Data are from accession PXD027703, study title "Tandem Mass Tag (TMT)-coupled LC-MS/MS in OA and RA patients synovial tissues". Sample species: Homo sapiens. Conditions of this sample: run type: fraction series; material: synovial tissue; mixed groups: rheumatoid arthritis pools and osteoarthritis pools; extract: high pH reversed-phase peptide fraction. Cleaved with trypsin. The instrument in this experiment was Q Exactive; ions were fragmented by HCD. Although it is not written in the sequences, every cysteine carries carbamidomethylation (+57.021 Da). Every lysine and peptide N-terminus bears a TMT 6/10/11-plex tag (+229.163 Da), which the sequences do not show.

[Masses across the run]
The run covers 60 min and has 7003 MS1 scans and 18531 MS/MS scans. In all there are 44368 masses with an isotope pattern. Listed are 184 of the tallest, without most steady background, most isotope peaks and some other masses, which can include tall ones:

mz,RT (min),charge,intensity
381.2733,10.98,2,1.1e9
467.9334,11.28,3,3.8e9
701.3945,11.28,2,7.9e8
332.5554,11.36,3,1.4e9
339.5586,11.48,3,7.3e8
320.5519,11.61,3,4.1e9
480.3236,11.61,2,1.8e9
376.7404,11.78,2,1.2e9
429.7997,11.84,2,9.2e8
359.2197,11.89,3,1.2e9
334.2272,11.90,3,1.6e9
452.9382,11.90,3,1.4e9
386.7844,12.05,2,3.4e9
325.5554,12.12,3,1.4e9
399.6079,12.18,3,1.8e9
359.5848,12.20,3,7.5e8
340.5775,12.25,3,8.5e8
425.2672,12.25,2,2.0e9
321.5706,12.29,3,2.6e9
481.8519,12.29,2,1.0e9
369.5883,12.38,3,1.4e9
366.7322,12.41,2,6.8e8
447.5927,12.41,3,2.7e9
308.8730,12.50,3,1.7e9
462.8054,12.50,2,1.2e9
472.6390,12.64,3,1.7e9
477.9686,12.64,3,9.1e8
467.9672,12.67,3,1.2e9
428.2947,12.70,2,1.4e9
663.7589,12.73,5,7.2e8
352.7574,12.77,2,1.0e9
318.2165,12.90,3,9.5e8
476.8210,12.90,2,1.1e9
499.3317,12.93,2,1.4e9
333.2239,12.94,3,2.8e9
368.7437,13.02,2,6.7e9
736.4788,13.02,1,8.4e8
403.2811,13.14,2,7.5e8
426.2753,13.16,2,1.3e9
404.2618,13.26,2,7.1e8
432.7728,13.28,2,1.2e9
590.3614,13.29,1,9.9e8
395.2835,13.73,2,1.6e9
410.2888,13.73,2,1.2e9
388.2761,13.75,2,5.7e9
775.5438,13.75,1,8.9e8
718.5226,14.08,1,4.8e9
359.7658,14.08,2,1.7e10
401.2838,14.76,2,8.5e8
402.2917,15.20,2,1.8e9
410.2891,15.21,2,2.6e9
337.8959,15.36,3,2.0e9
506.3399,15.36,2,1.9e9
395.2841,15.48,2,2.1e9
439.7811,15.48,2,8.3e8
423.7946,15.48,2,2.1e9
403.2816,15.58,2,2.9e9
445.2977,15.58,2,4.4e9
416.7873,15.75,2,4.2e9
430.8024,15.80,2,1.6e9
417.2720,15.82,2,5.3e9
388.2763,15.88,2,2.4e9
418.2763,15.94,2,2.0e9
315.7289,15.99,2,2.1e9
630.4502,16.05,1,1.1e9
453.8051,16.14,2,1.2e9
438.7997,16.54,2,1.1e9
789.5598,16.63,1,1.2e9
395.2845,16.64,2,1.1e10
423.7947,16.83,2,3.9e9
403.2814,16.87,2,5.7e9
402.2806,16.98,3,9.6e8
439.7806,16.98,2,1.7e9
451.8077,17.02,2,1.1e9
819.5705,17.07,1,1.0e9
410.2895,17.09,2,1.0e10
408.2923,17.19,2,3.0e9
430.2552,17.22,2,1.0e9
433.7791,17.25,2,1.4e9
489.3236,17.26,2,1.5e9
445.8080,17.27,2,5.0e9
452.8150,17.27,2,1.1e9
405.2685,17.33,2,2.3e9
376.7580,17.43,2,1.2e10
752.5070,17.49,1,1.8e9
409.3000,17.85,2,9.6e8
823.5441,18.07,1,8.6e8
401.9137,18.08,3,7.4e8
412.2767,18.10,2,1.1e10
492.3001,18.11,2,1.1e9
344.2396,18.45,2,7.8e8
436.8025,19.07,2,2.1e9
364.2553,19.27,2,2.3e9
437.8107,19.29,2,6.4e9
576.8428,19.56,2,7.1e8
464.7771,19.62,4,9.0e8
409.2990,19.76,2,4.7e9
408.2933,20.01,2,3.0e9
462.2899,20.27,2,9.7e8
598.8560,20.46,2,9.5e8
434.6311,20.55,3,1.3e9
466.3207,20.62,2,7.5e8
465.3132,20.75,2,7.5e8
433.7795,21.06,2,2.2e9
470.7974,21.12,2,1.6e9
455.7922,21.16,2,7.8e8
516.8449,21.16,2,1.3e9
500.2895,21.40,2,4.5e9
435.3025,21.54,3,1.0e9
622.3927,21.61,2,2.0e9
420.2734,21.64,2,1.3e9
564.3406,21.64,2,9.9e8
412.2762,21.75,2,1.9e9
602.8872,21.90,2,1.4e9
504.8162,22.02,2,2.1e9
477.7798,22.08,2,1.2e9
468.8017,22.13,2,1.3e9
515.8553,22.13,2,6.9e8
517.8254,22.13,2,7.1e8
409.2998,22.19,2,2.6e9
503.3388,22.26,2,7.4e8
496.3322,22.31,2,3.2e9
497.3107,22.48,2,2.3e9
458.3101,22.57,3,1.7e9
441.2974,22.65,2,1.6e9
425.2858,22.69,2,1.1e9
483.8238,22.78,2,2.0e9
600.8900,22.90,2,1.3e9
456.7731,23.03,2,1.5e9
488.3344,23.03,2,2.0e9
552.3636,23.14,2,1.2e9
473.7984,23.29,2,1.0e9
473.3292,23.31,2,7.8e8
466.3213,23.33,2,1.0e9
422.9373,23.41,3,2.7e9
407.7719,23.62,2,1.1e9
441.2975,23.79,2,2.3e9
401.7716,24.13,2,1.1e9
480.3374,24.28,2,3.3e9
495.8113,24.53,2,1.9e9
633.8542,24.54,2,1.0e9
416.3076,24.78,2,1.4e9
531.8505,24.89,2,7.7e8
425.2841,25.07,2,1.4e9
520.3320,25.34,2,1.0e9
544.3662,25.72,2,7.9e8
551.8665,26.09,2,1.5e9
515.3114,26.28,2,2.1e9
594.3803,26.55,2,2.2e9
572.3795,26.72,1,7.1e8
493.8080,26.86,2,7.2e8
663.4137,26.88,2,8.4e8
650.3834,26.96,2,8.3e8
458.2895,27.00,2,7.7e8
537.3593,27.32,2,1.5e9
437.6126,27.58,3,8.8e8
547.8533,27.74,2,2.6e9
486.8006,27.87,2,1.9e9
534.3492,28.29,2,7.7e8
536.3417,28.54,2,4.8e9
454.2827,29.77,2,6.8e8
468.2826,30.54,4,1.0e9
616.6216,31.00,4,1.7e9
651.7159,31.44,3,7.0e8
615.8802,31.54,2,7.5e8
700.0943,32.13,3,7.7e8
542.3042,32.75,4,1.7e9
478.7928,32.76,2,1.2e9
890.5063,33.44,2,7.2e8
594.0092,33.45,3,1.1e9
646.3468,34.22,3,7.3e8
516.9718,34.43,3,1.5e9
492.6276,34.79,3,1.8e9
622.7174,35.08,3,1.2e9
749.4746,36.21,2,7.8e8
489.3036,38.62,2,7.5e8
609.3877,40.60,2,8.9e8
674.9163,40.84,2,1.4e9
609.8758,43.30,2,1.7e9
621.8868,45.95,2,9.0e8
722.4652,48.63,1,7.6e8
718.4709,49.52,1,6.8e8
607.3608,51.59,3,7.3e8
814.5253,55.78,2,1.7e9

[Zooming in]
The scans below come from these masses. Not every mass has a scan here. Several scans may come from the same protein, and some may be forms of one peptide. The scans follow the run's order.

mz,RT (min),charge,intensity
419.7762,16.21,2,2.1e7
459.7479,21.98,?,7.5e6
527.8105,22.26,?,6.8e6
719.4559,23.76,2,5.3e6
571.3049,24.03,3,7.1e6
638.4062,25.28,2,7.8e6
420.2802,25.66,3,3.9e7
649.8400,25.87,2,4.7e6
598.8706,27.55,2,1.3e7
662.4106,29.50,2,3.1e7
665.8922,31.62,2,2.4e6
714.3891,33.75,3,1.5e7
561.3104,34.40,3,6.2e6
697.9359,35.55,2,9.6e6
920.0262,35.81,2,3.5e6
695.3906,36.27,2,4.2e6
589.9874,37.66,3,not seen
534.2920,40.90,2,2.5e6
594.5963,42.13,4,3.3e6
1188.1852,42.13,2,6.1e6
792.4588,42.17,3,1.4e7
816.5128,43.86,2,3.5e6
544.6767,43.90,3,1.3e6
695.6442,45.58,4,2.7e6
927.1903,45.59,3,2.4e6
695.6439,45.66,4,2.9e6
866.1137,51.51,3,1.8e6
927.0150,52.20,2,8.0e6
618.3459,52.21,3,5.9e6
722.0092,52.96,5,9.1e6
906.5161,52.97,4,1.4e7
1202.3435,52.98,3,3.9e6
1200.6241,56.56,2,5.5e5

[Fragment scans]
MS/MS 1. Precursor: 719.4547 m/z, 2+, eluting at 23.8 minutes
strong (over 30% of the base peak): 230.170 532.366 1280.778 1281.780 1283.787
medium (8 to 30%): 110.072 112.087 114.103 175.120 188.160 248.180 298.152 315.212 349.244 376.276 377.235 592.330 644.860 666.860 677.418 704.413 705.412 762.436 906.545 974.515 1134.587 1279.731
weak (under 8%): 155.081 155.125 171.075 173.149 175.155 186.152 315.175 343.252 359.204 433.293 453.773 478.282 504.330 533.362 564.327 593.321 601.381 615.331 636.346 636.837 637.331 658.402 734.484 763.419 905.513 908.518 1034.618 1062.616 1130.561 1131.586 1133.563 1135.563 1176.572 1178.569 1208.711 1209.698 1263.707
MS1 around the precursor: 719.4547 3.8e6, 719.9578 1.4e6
Annotated peaks:
mz,ion
230.17,intact tag
532.37,y3
376.28,y1
906.55,b4
377.24,b1
349.24,a1
704.41,y5
734.48,b2
453.77,b4²⁺
1062.62,b6
Likeliest peptide: FKGDGVK
Posterior probability: 0.80
Source protein: Disabled homolog 2 (DAB2, P98082), if the peptide is right

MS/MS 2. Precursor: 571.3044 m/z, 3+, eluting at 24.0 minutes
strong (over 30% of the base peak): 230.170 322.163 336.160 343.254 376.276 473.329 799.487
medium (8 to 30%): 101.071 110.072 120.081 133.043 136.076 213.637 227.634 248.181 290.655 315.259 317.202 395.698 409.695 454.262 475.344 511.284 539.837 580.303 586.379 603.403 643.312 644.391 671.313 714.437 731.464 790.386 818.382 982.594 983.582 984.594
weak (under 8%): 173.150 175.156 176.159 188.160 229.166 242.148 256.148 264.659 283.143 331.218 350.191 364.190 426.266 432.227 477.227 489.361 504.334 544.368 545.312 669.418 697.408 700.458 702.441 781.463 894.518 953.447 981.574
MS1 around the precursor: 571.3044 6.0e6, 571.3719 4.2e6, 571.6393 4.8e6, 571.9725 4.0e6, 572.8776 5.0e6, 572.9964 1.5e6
Annotated peaks:
mz,ion
230.17,intact tag
376.28,y1
336.16,b4²⁺
136.08,immonium Y
120.08,immonium F
475.34,y2
671.31,b4
603.40,y3
511.28,b3
110.07,immonium H
714.44,y4-NH3
790.39,a5
454.26,b2
818.38,b5
586.38,y3-NH3
227.63,b2²⁺
133.04,immonium C(cam)
409.70,b5²⁺
101.07,immonium Q
731.46,y4
317.20,b1
256.15,b3²⁺
894.52,y5
426.27,a2
Likeliest peptide: SHGCFYQQVK
Posterior probability: 0.99
Source protein: Alpha-2-macroglobulin (A2M, P01023)

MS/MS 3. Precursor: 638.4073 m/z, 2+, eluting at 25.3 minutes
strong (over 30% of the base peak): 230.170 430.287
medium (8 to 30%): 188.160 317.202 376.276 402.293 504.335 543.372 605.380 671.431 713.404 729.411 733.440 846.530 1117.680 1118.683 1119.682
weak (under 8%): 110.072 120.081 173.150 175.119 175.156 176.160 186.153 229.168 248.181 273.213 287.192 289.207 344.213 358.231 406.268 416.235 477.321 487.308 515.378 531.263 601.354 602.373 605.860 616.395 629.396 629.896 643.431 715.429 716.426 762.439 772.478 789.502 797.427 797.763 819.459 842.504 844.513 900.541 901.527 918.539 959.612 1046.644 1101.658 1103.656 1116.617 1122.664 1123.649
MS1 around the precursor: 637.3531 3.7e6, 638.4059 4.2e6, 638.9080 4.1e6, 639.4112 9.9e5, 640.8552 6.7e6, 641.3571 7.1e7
Annotated peaks:
mz,ion
230.17,intact tag
430.29,b2
376.28,y1
317.20,b1
543.37,b3
605.38,y3
733.44,y4
504.34,y2
671.43,b4
846.53,y5
402.29,a2
629.90,precursor-NH3²⁺
289.21,a1
959.61,y6
772.48,b5
629.40,precursor-H2O²⁺
900.54,b6
515.38,a3
487.31,y2-NH3
643.43,a4
715.43,y4-H2O
Likeliest peptide: SLIQTQK
Posterior probability: 0.99
Source protein: Extended synaptotagmin-1 (ESYT1, Q9BSJ8)

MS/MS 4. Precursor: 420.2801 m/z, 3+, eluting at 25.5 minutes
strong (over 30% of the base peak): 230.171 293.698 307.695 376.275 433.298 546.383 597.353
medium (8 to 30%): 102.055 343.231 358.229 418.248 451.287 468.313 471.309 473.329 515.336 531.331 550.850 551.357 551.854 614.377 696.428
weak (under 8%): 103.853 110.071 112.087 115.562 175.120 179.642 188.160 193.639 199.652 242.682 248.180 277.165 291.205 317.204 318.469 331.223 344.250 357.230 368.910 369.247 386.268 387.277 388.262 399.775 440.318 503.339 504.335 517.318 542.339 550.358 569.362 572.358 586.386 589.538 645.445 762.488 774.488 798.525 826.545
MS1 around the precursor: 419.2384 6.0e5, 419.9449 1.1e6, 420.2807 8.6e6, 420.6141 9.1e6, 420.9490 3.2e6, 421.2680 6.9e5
Annotated peaks:
mz,ion
433.30,y2
597.35,b3-NH3
376.28,y1
307.70,b3²⁺
230.17,intact tag
546.38,y3
696.43,b4-NH3
468.31,b2-NH3
614.38,b3
102.06,immonium E
193.64,b1²⁺
357.23,b4²⁺
645.45,y4
826.55,b5
586.39,a3
774.49,y5
112.09,immonium R-NH3
386.27,b1
Likeliest peptide: RVEVIGK
Posterior probability: 0.80
Competing matches: RVEVLGK, 0.15
I/L variants: identical fragment masses.
Source protein: Dynactin subunit 1 (DCTN1, Q14203) (or a close relative)

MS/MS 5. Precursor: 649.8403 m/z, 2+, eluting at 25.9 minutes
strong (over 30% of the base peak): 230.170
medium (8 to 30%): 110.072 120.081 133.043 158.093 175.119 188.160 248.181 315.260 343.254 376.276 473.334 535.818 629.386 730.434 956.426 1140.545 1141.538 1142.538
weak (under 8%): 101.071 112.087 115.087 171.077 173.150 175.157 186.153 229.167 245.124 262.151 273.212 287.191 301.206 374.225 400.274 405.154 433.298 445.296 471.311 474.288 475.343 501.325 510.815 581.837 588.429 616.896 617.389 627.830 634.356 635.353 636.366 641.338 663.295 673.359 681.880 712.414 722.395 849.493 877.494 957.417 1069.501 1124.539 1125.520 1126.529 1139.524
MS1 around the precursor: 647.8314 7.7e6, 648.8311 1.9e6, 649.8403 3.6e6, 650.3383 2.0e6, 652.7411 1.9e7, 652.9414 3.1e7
Annotated peaks:
mz,ion
230.17,intact tag
175.12,y1
956.43,y8
120.08,immonium F
730.43,b5
473.33,a3
315.26,a1
343.25,b1
629.39,b4
133.04,immonium C(cam)
158.09,y1-NH3
405.15,y3-NH3
400.27,b2
501.33,b3
112.09,immonium R-NH3
101.07,immonium Q
1124.54,b8
877.49,b6
641.34,precursor-NH3²⁺
262.15,y2
712.41,b5-H2O
245.12,y2-NH3
Likeliest peptide: LGTQTFCSR
Posterior probability: 0.99
Source protein: Extended synaptotagmin-1 (ESYT1, Q9BSJ8)

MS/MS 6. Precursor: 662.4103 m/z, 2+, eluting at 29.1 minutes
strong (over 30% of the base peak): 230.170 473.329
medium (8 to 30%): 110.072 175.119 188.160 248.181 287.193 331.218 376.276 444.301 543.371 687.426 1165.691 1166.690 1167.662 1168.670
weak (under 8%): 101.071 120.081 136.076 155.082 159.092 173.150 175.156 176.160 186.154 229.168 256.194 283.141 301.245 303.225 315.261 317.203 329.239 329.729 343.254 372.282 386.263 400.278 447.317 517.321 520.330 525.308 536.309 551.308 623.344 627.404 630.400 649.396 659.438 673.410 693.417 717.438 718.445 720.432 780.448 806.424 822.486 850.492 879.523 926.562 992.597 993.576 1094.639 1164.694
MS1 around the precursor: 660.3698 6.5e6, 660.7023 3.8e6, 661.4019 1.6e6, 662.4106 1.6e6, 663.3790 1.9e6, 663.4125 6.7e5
Annotated peaks:
mz,ion
230.17,intact tag
473.33,y2
376.28,y1
444.30,b2
543.37,b3
780.45,y5
850.49,b6
136.08,immonium Y
343.25,b1
879.52,y6
315.26,a1
Likeliest peptide: LTVYSGPK selected as M+1
Posterior probability: 0.85
Competing matches: LTVSYGPK selected as M+1, 0.05
The peaks leave doubt about the order of one residue pair.
Source protein: Integrin alpha-8 (ITGA8, P53708)

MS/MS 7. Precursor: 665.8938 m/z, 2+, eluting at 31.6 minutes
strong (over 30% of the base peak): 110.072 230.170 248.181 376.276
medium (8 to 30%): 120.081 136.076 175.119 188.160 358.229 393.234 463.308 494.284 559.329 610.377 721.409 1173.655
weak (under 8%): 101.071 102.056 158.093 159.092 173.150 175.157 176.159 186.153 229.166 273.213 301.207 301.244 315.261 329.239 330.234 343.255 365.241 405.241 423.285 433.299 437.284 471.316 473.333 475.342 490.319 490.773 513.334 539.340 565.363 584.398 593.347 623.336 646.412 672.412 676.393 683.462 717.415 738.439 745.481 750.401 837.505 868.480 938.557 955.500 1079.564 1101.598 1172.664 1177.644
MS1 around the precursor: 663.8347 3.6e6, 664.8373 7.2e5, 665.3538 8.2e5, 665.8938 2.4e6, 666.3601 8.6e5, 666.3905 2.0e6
Annotated peaks:
mz,ion
230.17,intact tag
376.28,y1
393.23,b1
721.41,b4
120.08,immonium F
136.08,immonium Y
610.38,y3
494.28,b2
463.31,y2
738.44,y4
593.35,b3
365.24,a1
938.56,y6
101.07,immonium Q
837.51,y5
868.48,b5
565.36,a3
955.50,b6
Likeliest peptide: YTVQFSK
Posterior probability: 0.99
Source protein: Cell division cycle and apoptosis regulator protein 1 (CCAR1, Q8IX12)

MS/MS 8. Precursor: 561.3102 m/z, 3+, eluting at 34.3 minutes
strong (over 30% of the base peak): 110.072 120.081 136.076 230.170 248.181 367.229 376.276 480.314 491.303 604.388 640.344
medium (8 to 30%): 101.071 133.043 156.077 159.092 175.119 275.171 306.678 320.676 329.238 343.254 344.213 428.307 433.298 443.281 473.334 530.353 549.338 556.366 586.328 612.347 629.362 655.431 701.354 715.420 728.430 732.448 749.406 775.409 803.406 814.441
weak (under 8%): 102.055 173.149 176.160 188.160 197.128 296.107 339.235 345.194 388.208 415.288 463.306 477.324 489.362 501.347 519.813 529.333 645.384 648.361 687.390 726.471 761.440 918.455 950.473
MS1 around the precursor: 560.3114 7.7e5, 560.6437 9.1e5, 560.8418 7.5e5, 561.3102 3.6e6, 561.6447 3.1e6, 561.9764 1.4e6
Annotated peaks:
mz,ion
110.07,immonium H
230.17,intact tag
376.28,y1
120.08,immonium F
136.08,immonium Y
367.23,b1
491.30,y2
480.31,b2
640.34,b3
604.39,y3
320.68,b3²⁺
133.04,immonium C(cam)
715.42,y4-NH3
803.41,b4
775.41,a4
101.07,immonium Q
732.45,y4
612.35,a3
339.24,a1
950.47,b5
Likeliest peptide: HICYFQIDK
Posterior probability: 0.99
Source protein: Dipeptidyl peptidase 4 (DPP4, P27487)

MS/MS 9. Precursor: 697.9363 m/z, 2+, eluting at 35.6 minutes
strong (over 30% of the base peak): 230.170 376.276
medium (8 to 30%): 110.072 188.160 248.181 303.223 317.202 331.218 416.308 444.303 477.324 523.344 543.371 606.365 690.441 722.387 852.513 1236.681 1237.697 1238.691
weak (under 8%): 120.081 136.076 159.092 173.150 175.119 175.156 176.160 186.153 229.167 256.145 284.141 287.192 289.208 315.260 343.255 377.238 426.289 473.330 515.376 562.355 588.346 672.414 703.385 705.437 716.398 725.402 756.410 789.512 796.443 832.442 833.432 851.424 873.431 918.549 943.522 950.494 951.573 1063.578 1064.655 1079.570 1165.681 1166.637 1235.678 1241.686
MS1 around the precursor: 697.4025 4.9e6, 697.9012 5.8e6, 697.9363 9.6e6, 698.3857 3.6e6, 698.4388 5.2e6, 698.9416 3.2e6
Annotated peaks:
mz,ion
230.17,intact tag
376.28,y1
331.22,b1
444.30,b2
543.37,b3
690.44,b4
303.22,a1
477.32,y2
606.37,y3
416.31,a2
951.57,y6
705.44,y4
789.51,b5
918.55,b6
515.38,a3
1064.66,y7
120.08,immonium F
426.29,b2-H2O
Likeliest peptide: TIVFVETK
Posterior probability: 0.50
Competing matches: TLVFVETK, 0.50
I/L variants: identical fragment masses.
Source protein: Probable ATP-dependent RNA helicase DDX5 (DDX5, P17844) (or a close relative)

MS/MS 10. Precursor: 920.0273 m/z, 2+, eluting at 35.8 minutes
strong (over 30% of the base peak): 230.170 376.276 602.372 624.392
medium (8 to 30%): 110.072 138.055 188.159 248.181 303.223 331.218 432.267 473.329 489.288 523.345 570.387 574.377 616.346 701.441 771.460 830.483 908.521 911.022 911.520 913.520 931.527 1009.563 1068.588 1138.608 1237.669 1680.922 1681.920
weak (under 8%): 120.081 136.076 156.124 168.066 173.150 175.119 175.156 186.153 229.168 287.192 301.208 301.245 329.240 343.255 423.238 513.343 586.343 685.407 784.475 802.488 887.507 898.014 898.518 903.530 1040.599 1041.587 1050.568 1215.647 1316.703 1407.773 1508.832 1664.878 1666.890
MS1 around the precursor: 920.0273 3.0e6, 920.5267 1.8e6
Annotated peaks:
mz,ion
230.17,intact tag
376.28,y1
602.37,b4
624.39,y3
830.48,b6
771.46,y4
489.29,b3
110.07,immonium H
701.44,b5
931.53,b7
574.38,a4
523.35,y2
331.22,b1
1068.59,b8
908.52,y5
1009.56,y6
911.52,precursor-NH3²⁺
1237.67,y8
1138.61,y7
303.22,a1
432.27,b2
911.02,precursor-H2O²⁺
913.52,b7-H2O
1215.65,b9
1040.60,a8
1508.83,y11
120.08,immonium F
1050.57,b8-H2O
1407.77,y10
802.49,a6
903.53,a7
1316.70,b10
Likeliest peptide: TTGIVETHFTFK
Posterior probability: 0.99
Source protein: Guanine nucleotide-binding protein G(i) subunit alpha-2 (GNAI2, P04899) (or a close relative)

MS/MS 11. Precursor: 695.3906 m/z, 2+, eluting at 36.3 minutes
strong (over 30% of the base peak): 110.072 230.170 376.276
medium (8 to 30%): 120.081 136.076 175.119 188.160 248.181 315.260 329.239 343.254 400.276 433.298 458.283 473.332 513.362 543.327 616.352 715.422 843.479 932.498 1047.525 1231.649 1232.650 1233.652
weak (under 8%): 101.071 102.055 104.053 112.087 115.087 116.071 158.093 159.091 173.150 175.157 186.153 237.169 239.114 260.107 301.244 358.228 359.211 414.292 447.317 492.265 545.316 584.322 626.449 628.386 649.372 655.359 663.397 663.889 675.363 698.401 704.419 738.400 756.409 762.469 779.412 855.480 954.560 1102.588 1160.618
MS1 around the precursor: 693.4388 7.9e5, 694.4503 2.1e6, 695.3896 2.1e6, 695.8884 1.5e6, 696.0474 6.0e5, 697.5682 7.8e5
Annotated peaks:
mz,ion
230.17,intact tag
175.12,y1
932.50,y9
343.25,b1
616.35,b4
843.48,b6
458.28,b2
715.42,b5
315.26,a1
1047.53,y10
158.09,y1-NH3
101.07,immonium Q
1102.59,b9
545.32,b3
112.09,immonium R-NH3
260.11,internal-MAG
104.05,immonium M
675.36,y6
Likeliest peptide: LDSAVQMAGLR
Posterior probability: 0.99
Source protein: Armadillo repeat-containing X-linked protein 1 (ARMCX1, Q9P291)
Probable second peptide in the scan: EPQATVVFTTHVPTLGR/3 at m/z 694.72, with y5 543.33, b3 584.32, b4 655.36, b5 756.41, b6 855.48

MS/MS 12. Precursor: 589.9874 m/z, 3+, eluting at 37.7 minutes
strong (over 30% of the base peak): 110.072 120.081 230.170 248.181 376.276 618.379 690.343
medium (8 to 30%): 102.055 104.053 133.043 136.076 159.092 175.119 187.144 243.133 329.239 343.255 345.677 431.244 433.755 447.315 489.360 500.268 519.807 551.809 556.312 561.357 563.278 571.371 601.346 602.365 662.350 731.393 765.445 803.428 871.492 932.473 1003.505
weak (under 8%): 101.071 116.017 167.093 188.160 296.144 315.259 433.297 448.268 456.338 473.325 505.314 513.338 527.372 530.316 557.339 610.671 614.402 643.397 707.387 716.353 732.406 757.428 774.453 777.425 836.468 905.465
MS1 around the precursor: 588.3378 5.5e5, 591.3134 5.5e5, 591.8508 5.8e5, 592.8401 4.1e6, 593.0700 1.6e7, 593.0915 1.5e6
Annotated peaks:
mz,ion
376.28,y1
120.08,immonium F
230.17,intact tag
690.34,b4
618.38,y4
803.43,b5
601.35,y4-NH3
447.32,y2
932.47,b6
765.45,y5
662.35,a4
561.36,y3
102.06,immonium E
563.28,a3
133.04,immonium C(cam)
1003.51,b7
431.24,b2
Likeliest peptide: SNCVLEAFGNAK
Posterior probability: 0.99
Source protein: Unconventional myosin-Id (MYO1D, O94832)

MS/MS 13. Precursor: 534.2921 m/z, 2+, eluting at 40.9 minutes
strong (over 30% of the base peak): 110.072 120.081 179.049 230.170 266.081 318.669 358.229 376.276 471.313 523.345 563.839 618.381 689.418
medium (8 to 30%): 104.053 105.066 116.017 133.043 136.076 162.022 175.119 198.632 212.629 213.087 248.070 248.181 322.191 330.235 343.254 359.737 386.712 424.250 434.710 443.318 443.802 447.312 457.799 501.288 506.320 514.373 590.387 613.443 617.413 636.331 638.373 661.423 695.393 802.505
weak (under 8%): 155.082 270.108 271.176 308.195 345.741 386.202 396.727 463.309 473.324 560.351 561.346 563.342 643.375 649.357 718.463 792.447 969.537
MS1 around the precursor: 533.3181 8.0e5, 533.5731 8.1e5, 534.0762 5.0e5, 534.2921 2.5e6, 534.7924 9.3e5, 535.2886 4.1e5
Annotated peaks:
mz,ion
179.05,y1
618.38,b3
689.42,b4
230.17,intact tag
471.31,b2
358.23,b1
266.08,y2
120.08,immonium F
133.04,immonium C(cam)
590.39,a3
330.24,a1
661.42,a4
443.32,a2
802.51,b5
248.07,y2-H2O
Likeliest peptide: QLFALSC
Posterior probability: 0.98
Source protein: Guanine nucleotide-binding protein G(i) subunit alpha-2 (GNAI2, P04899)

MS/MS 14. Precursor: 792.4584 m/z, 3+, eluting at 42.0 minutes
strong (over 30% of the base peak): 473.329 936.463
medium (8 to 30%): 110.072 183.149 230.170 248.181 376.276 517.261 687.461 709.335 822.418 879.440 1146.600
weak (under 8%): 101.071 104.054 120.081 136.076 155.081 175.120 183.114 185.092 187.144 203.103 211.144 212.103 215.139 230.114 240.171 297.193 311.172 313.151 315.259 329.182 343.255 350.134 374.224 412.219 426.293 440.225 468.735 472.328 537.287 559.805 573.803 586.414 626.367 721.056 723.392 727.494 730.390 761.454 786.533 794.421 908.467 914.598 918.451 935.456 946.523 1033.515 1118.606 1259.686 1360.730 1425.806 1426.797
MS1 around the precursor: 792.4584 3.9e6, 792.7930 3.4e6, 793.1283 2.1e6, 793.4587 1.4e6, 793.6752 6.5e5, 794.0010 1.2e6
Annotated peaks:
mz,ion
473.33,y2
936.46,b8
230.17,intact tag
709.34,b5
183.15,internal-PI-CO
1146.60,b10
376.28,y1
687.46,y4
879.44,b7
822.42,b6
1118.61,a10
136.08,immonium Y
586.41,y3
786.53,y5
1259.69,b11
211.14,internal-PI
230.11,internal-TQ
185.09,internal-TT-H2O
101.07,immonium Q
1033.52,b9
311.17,internal-TQV-H2O
794.42,a6
215.14,internal-IT
212.10,internal-GGP
908.47,a8
918.45,b8-H2O
155.08,internal-GP
537.29,b3
329.18,internal-TQV
187.14,internal-IT-CO
374.22,b2
203.10,internal-TT
1360.73,b12
Likeliest peptide: GSYGDLGGPIITTQVTIPK
Posterior probability: 0.99
Source protein: Heterogeneous nuclear ribonucleoprotein K (HNRNPK, P61978)

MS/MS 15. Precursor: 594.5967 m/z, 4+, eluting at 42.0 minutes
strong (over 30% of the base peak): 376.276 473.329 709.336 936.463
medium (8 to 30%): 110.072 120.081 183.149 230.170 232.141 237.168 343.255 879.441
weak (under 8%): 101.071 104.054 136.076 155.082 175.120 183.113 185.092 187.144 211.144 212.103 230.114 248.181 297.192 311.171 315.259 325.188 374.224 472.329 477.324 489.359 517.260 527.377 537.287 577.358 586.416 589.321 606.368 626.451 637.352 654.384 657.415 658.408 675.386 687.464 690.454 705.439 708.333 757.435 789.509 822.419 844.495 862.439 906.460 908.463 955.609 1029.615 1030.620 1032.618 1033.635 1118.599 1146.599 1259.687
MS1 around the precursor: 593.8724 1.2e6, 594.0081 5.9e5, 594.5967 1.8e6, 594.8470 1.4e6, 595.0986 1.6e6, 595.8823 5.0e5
Same neutral mass as scan 14, in a different charge state and at about the same time. Shared peaks include scan 14's b7, b8, b10, b11, y1, y2, y3 and y4.
Annotated peaks:
mz,ion
473.33,y2
709.34,b5
376.28,y1
936.46,b8
230.17,intact tag
237.17,y2²⁺
183.15,internal-PI-CO
879.44,b7
1146.60,b10
822.42,b6
101.07,immonium Q
136.08,immonium Y
687.46,y4
537.29,b3
211.14,internal-PI
586.42,y3
230.11,internal-TQ
374.22,b2
155.08,internal-GP
212.10,internal-GGP
908.46,a8
1118.60,a10
1259.69,b11
325.19,internal-LGGP
654.38,internal-PIITTQ
Likeliest peptide: GSYGDLGGPIITTQVTIPK
Posterior probability: 0.99
Source protein: Heterogeneous nuclear ribonucleoprotein K (HNRNPK, P61978)

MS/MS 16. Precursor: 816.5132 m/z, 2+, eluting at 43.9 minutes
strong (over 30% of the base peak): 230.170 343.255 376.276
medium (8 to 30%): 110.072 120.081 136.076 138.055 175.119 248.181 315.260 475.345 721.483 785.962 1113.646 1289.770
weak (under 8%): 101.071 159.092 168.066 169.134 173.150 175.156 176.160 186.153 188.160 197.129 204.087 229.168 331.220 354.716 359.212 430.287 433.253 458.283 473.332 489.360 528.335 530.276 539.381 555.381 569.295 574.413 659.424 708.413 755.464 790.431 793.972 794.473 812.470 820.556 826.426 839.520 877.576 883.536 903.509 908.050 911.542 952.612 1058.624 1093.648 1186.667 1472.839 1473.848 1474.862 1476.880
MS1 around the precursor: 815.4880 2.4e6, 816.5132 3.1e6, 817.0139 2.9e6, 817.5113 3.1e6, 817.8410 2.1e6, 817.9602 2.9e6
Annotated peaks:
mz,ion
230.17,intact tag
343.26,b1
376.28,y1
315.26,a1
120.08,immonium F
1289.77,y10
475.35,y2
721.48,y4
574.41,y3
877.58,y6
1093.65,y8
794.47,b6-H2O
911.54,b7
812.47,b6
1058.62,b8
539.38,b3
569.30,internal-PVSEGV
820.56,y5
Likeliest peptide: LPVSEGVFVVK
Posterior probability: 0.99
Source protein: Lysosomal alpha-mannosidase (MAN2B1, O00754)

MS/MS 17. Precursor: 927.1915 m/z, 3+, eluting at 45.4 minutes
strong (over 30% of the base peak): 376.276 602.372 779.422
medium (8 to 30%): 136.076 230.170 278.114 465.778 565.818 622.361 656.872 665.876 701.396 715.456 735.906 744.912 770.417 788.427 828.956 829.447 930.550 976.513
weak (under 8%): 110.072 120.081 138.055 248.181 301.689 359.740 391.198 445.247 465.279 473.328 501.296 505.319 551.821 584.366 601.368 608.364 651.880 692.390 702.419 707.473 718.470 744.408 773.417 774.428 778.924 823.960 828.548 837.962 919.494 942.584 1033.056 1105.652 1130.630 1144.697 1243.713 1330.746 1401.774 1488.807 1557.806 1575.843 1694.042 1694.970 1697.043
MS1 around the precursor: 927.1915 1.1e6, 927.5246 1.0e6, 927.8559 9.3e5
Annotated peaks:
mz,ion
602.37,y3
779.42,b11-H2O²⁺
376.28,y1
230.17,intact tag
465.78,b4²⁺
715.46,y4
744.91,b10²⁺
565.82,b6²⁺
828.96,b12-H2O²⁺
665.88,b8²⁺
701.40,b9²⁺
788.43,b11²⁺
622.36,b7²⁺
829.45,b12-NH3²⁺
735.91,b10-H2O²⁺
976.51,b14²⁺
656.87,b8-H2O²⁺
278.11,internal-YN
136.08,immonium Y
930.55,b4
718.47,b2
505.32,y2
692.39,b9-H2O²⁺
919.49,b13²⁺
1105.65,y7
942.58,y6
1130.63,b6
837.96,b12²⁺
828.55,y5
301.69,y3²⁺
1243.71,b7
391.20,internal-YNL
1033.06,b15²⁺
1401.77,b9
1330.75,b8
1575.84,b11
584.37,y3-H2O
359.74,b2²⁺
501.30,b5²⁺
1488.81,b10
Likeliest peptide: MKPDAELSASSVYNLLPEK
Posterior probability: 0.99
Source protein: Alpha-2-macroglobulin (A2M, P01023)

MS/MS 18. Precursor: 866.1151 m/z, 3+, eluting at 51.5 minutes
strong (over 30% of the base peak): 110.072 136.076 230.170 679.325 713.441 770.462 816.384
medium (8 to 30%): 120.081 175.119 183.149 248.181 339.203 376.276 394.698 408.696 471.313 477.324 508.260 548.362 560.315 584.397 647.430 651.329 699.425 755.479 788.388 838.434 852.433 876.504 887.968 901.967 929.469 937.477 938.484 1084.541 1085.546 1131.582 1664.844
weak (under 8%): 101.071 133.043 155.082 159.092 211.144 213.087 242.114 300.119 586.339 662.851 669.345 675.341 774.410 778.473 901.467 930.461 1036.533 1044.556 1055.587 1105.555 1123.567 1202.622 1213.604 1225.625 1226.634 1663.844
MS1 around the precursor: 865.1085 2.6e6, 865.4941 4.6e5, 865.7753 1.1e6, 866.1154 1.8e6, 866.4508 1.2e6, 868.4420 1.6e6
Annotated peaks:
mz,ion
136.08,immonium Y
230.17,intact tag
713.44,b4
755.48,y7
876.50,b5
175.12,y1
1131.58,y10
584.40,b3
471.31,b2
1044.56,y9
1202.62,y11
1105.56,b7-H2O
1123.57,b7
133.04,immonium C(cam)
1036.53,b6
101.07,immonium Q
Likeliest peptide: LQLEYCSLSAASCEPLASVLR
Posterior probability: 0.99
Source protein: Ribonuclease inhibitor (RNH1, P13489)

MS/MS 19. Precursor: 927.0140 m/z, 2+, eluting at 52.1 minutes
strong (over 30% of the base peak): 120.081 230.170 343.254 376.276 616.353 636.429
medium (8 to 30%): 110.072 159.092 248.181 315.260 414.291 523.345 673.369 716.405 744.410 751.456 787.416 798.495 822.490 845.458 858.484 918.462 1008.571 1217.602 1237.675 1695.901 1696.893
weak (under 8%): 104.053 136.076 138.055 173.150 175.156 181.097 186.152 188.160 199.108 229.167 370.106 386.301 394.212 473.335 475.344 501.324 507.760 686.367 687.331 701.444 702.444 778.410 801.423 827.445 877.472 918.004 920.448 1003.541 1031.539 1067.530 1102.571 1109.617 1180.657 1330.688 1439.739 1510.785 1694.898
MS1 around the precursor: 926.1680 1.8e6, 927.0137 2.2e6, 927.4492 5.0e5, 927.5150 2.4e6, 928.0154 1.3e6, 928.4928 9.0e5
Annotated peaks:
mz,ion
230.17,intact tag
376.28,y1
616.35,b4
343.25,b1
636.43,y3
120.08,immonium F
523.35,y2
1217.60,b10
315.26,a1
414.29,b2
744.41,b6
845.46,b7
822.49,y5
751.46,y4
1237.68,y9
159.09,immonium W
673.37,b5
1008.57,y6
1109.62,y7
1102.57,b9
501.32,b3
827.45,b7-H2O
1031.54,b8
1510.79,y12
1330.69,b11
1003.54,a8
918.00,precursor-H2O²⁺
1439.74,y11
1180.66,y8
386.30,a2
Likeliest peptide: LASDGATWADIFK
Posterior probability: 0.99
Source protein: Putative phospholipase B-like 2 (PLBD2, Q8NHP8)

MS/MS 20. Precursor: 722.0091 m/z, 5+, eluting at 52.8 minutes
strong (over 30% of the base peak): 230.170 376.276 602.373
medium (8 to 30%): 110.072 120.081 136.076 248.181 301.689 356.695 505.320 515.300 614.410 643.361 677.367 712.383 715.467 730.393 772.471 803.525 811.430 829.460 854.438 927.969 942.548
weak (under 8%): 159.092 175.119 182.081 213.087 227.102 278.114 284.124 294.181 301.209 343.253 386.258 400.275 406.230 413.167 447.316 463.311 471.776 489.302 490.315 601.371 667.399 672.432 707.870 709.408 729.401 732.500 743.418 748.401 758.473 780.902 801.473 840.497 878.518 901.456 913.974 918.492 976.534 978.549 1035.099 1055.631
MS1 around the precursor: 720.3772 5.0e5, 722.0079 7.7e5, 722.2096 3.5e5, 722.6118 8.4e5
Annotated peaks:
mz,ion
602.37,y3
376.28,y1
230.17,intact tag
772.47,b10²⁺
136.08,immonium Y
730.39,b5
712.38,b5-H2O
829.46,b6
505.32,y2
301.69,y3²⁺
515.30,b3
715.47,y4
942.55,b7
643.36,b4
413.17,internal-PDAE
978.55,b14²⁺
278.11,internal-YN
400.28,b2
878.52,b12²⁺
301.21,b1
227.10,internal-PE
284.12,internal-PDA
213.09,internal-PD
801.47,a6
1055.63,b8
1035.10,b15²⁺
Likeliest peptide: AVDQSVLLMKPDAELSASSVYNLLPEK selected as M+1
Posterior probability: 0.95
Source protein: Alpha-2-macroglobulin (A2M, P01023)

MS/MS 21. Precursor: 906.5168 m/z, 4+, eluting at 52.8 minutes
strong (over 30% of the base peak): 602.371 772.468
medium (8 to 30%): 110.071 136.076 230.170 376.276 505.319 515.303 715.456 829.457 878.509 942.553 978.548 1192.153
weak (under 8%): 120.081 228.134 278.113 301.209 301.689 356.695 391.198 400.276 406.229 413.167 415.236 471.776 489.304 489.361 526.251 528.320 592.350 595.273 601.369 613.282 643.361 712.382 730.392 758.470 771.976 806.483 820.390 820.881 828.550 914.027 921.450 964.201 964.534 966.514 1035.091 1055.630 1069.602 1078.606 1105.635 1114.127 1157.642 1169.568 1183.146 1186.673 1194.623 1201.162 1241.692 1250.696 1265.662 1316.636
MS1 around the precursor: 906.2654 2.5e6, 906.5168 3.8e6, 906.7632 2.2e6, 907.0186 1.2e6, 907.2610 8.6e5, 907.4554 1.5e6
Annotated peaks:
mz,ion
602.37,y3
772.47,b10²⁺
376.28,y1
230.17,intact tag
715.46,y4
515.30,b3
136.08,immonium Y
829.46,b6
942.55,b7
505.32,y2
278.11,internal-YN
301.69,y3²⁺
730.39,b5
1055.63,b8
1105.64,y7
712.38,b5-H2O
391.20,internal-YNL
643.36,b4
400.28,b2
1186.67,b9
301.21,b1
228.13,internal-NL
489.30,internal-MK
Likeliest peptide: AVDQSVLLMKP(+15.99)DAELSASSVYNLLPEK selected as M+2
Posterior probability: 0.80
Competing matches: AVDQSVLLMKPDAELSASSVYNLLP(+15.99)EK selected as M+2, 0.10
These differ only in where the modification sits.
Source protein: Alpha-2-macroglobulin (A2M, P01023)

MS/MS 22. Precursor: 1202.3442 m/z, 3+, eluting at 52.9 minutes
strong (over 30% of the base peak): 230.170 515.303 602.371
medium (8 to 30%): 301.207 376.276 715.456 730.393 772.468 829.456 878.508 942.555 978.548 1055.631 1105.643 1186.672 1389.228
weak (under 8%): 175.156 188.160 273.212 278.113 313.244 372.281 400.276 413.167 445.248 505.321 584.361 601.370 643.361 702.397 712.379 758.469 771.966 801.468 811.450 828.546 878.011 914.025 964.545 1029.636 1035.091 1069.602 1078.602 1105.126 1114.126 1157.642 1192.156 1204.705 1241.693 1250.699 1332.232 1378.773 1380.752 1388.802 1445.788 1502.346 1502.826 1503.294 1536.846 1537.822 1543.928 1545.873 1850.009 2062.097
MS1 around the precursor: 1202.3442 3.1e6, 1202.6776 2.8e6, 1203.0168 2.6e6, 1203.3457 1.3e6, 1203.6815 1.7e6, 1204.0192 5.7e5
Compared with scan 17, this peptide measures about 825.46 Da heavier. Recurring here: that scan's y1, y2, y3, y4, y5 and y7. Moved by the same mass, divided by the ion's charge: that scan's b2 to 1543.93 (b10 here), b2²⁺ to 772.47 (b10²⁺ here), b4²⁺ to 878.51 (b12²⁺ here), b5²⁺ to 914.03 (b13²⁺ here), b6²⁺ to 978.55 (b14²⁺ here).
Annotated peaks:
mz,ion
602.37,y3
230.17,intact tag
515.30,b3
772.47,b10²⁺
878.51,b12²⁺
715.46,y4
376.28,y1
942.56,b7
829.46,b6
1055.63,b8
301.21,b1
978.55,b14²⁺
730.39,b5
1105.64,y7
1186.67,b9
400.28,b2
643.36,b4
1192.16,b19-H2O²⁺
1078.60,b16²⁺
1543.93,b10
1035.09,b15²⁺
828.55,y5
1241.69,b20-H2O²⁺
273.21,a1
1157.64,b18²⁺
1445.79,b23²⁺
1332.23,b21²⁺
1114.13,b17²⁺
1250.70,b20²⁺
801.47,a6
1204.71,y8
278.11,internal-YN
914.03,b13²⁺
372.28,a2
712.38,b5-H2O
505.32,y2
2062.10,y17
584.36,y3-H2O
811.45,b6-H2O
1069.60,b16-H2O²⁺
702.40,a5
1378.77,y10
1536.85,y12
1850.01,y15
1545.87,y24²⁺
1105.13,b17-H2O²⁺
413.17,internal-PDAE
Likeliest peptide: AVDQSVLLMKPDAELSASSVYNLLPEK
Posterior probability: 0.99
Source protein: Alpha-2-macroglobulin (A2M, P01023)

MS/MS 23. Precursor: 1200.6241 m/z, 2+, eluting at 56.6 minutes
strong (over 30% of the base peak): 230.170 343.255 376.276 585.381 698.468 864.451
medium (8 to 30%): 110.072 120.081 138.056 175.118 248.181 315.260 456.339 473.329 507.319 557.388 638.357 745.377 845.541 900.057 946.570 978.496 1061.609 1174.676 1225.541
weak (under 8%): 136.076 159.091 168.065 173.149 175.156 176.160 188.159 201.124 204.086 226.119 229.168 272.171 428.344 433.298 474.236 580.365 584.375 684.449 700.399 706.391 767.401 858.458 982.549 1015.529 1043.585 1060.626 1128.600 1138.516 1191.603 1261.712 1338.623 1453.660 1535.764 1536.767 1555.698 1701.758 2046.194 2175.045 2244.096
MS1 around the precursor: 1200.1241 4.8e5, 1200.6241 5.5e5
Annotated peaks:
mz,ion
230.17,intact tag
585.38,b3
343.26,b1
376.28,y1
864.45,y5
698.47,b4
456.34,b2
1061.61,b7
315.26,a1
638.36,y3
507.32,y2
845.54,b5
946.57,b6
557.39,a3
120.08,immonium F
1174.68,b8
978.50,y6
1225.54,y8
1138.52,y7
1338.62,y9
1191.60,precursor-NH3²⁺
1043.59,b7-H2O
1261.71,b9
1701.76,y12
428.34,a2
1453.66,y10
767.40,y4
201.12,internal-LS
Likeliest peptide: LLELFTDLSCNPEMMK selected as M+1
Posterior probability: 0.99
Source protein: BRO1 domain-containing protein BROX (BROX, Q5VW32)

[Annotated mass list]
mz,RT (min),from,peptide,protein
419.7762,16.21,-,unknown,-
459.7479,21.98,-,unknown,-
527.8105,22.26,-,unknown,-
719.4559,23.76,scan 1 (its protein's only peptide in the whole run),FKGDGVK (uncertain),"DAB2, if the peptide is right (rests on one peptide)"
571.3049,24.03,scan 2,SHGCFYQQVK,A2M
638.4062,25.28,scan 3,SLIQTQK,ESYT1
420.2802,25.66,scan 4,RVEVIGK (I or L uncertain),DCTN1 (or a close relative)
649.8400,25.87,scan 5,LGTQTFCSR,ESYT1
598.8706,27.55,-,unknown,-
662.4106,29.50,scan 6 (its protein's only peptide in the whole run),LTVYSGPK selected as M+1,ITGA8 (rests on one peptide)
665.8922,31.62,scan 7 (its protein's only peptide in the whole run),YTVQFSK,CCAR1 (rests on one peptide)
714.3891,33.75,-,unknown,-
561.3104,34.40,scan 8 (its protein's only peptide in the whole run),HICYFQIDK,DPP4 (rests on one peptide)
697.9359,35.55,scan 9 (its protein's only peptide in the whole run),TIVFVETK (I or L uncertain),DDX5 (or a close relative) (rests on one peptide)
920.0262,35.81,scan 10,TTGIVETHFTFK,GNAI2 (or a close relative)
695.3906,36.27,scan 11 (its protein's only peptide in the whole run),LDSAVQMAGLR,ARMCX1 (rests on one peptide)
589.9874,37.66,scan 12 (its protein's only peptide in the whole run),SNCVLEAFGNAK,MYO1D (rests on one peptide)
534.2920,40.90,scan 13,QLFALSC,GNAI2
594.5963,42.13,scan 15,GSYGDLGGPIITTQVTIPK,HNRNPK
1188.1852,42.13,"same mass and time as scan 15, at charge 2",GSYGDLGGPIITTQVTIPK,HNRNPK
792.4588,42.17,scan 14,GSYGDLGGPIITTQVTIPK,HNRNPK
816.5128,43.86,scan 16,LPVSEGVFVVK,MAN2B1
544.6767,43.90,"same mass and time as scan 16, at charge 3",LPVSEGVFVVK,MAN2B1
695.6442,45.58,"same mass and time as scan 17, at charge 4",MKPDAELSASSVYNLLPEK,A2M
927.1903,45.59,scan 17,MKPDAELSASSVYNLLPEK,A2M
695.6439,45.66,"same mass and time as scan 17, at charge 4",MKPDAELSASSVYNLLPEK,A2M
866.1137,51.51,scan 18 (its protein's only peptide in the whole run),LQLEYCSLSAASCEPLASVLR,RNH1 (rests on one peptide)
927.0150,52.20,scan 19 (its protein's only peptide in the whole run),LASDGATWADIFK,PLBD2 (rests on one peptide)
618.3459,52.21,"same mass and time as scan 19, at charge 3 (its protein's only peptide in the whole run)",LASDGATWADIFK,PLBD2 (rests on one peptide)
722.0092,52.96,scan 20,AVDQSVLLMKPDAELSASSVYNLLPEK selected as M+1,A2M
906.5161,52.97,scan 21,AVDQSVLLMKP(+15.99)DAELSASSVYNLLPEK selected as M+2 (site uncertain),A2M
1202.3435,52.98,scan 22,AVDQSVLLMKPDAELSASSVYNLLPEK,A2M
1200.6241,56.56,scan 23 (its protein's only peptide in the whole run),LLELFTDLSCNPEMMK selected as M+1,BROX (rests on one peptide)

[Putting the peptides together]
- Scans 2, 17, 20, 21 and 22: 3 peptides of Alpha-2-macroglobulin (A2M, P01023). These scans cover residues 296-305 and 599-625 of its 1474 residues.
- Scans 3 and 5: 2 peptides of Extended synaptotagmin-1 (ESYT1, Q9BSJ8). These scans cover residues 364-372 and 785-791 of its 1104 residues.
- Scans 10 and 13: 2 peptides of Guanine nucleotide-binding protein G(i) subunit alpha-2 (GNAI2, P04899). These scans cover residues 106-112 and 182-193 of its 355 residues. 1 of the peptides could also come from a close relative.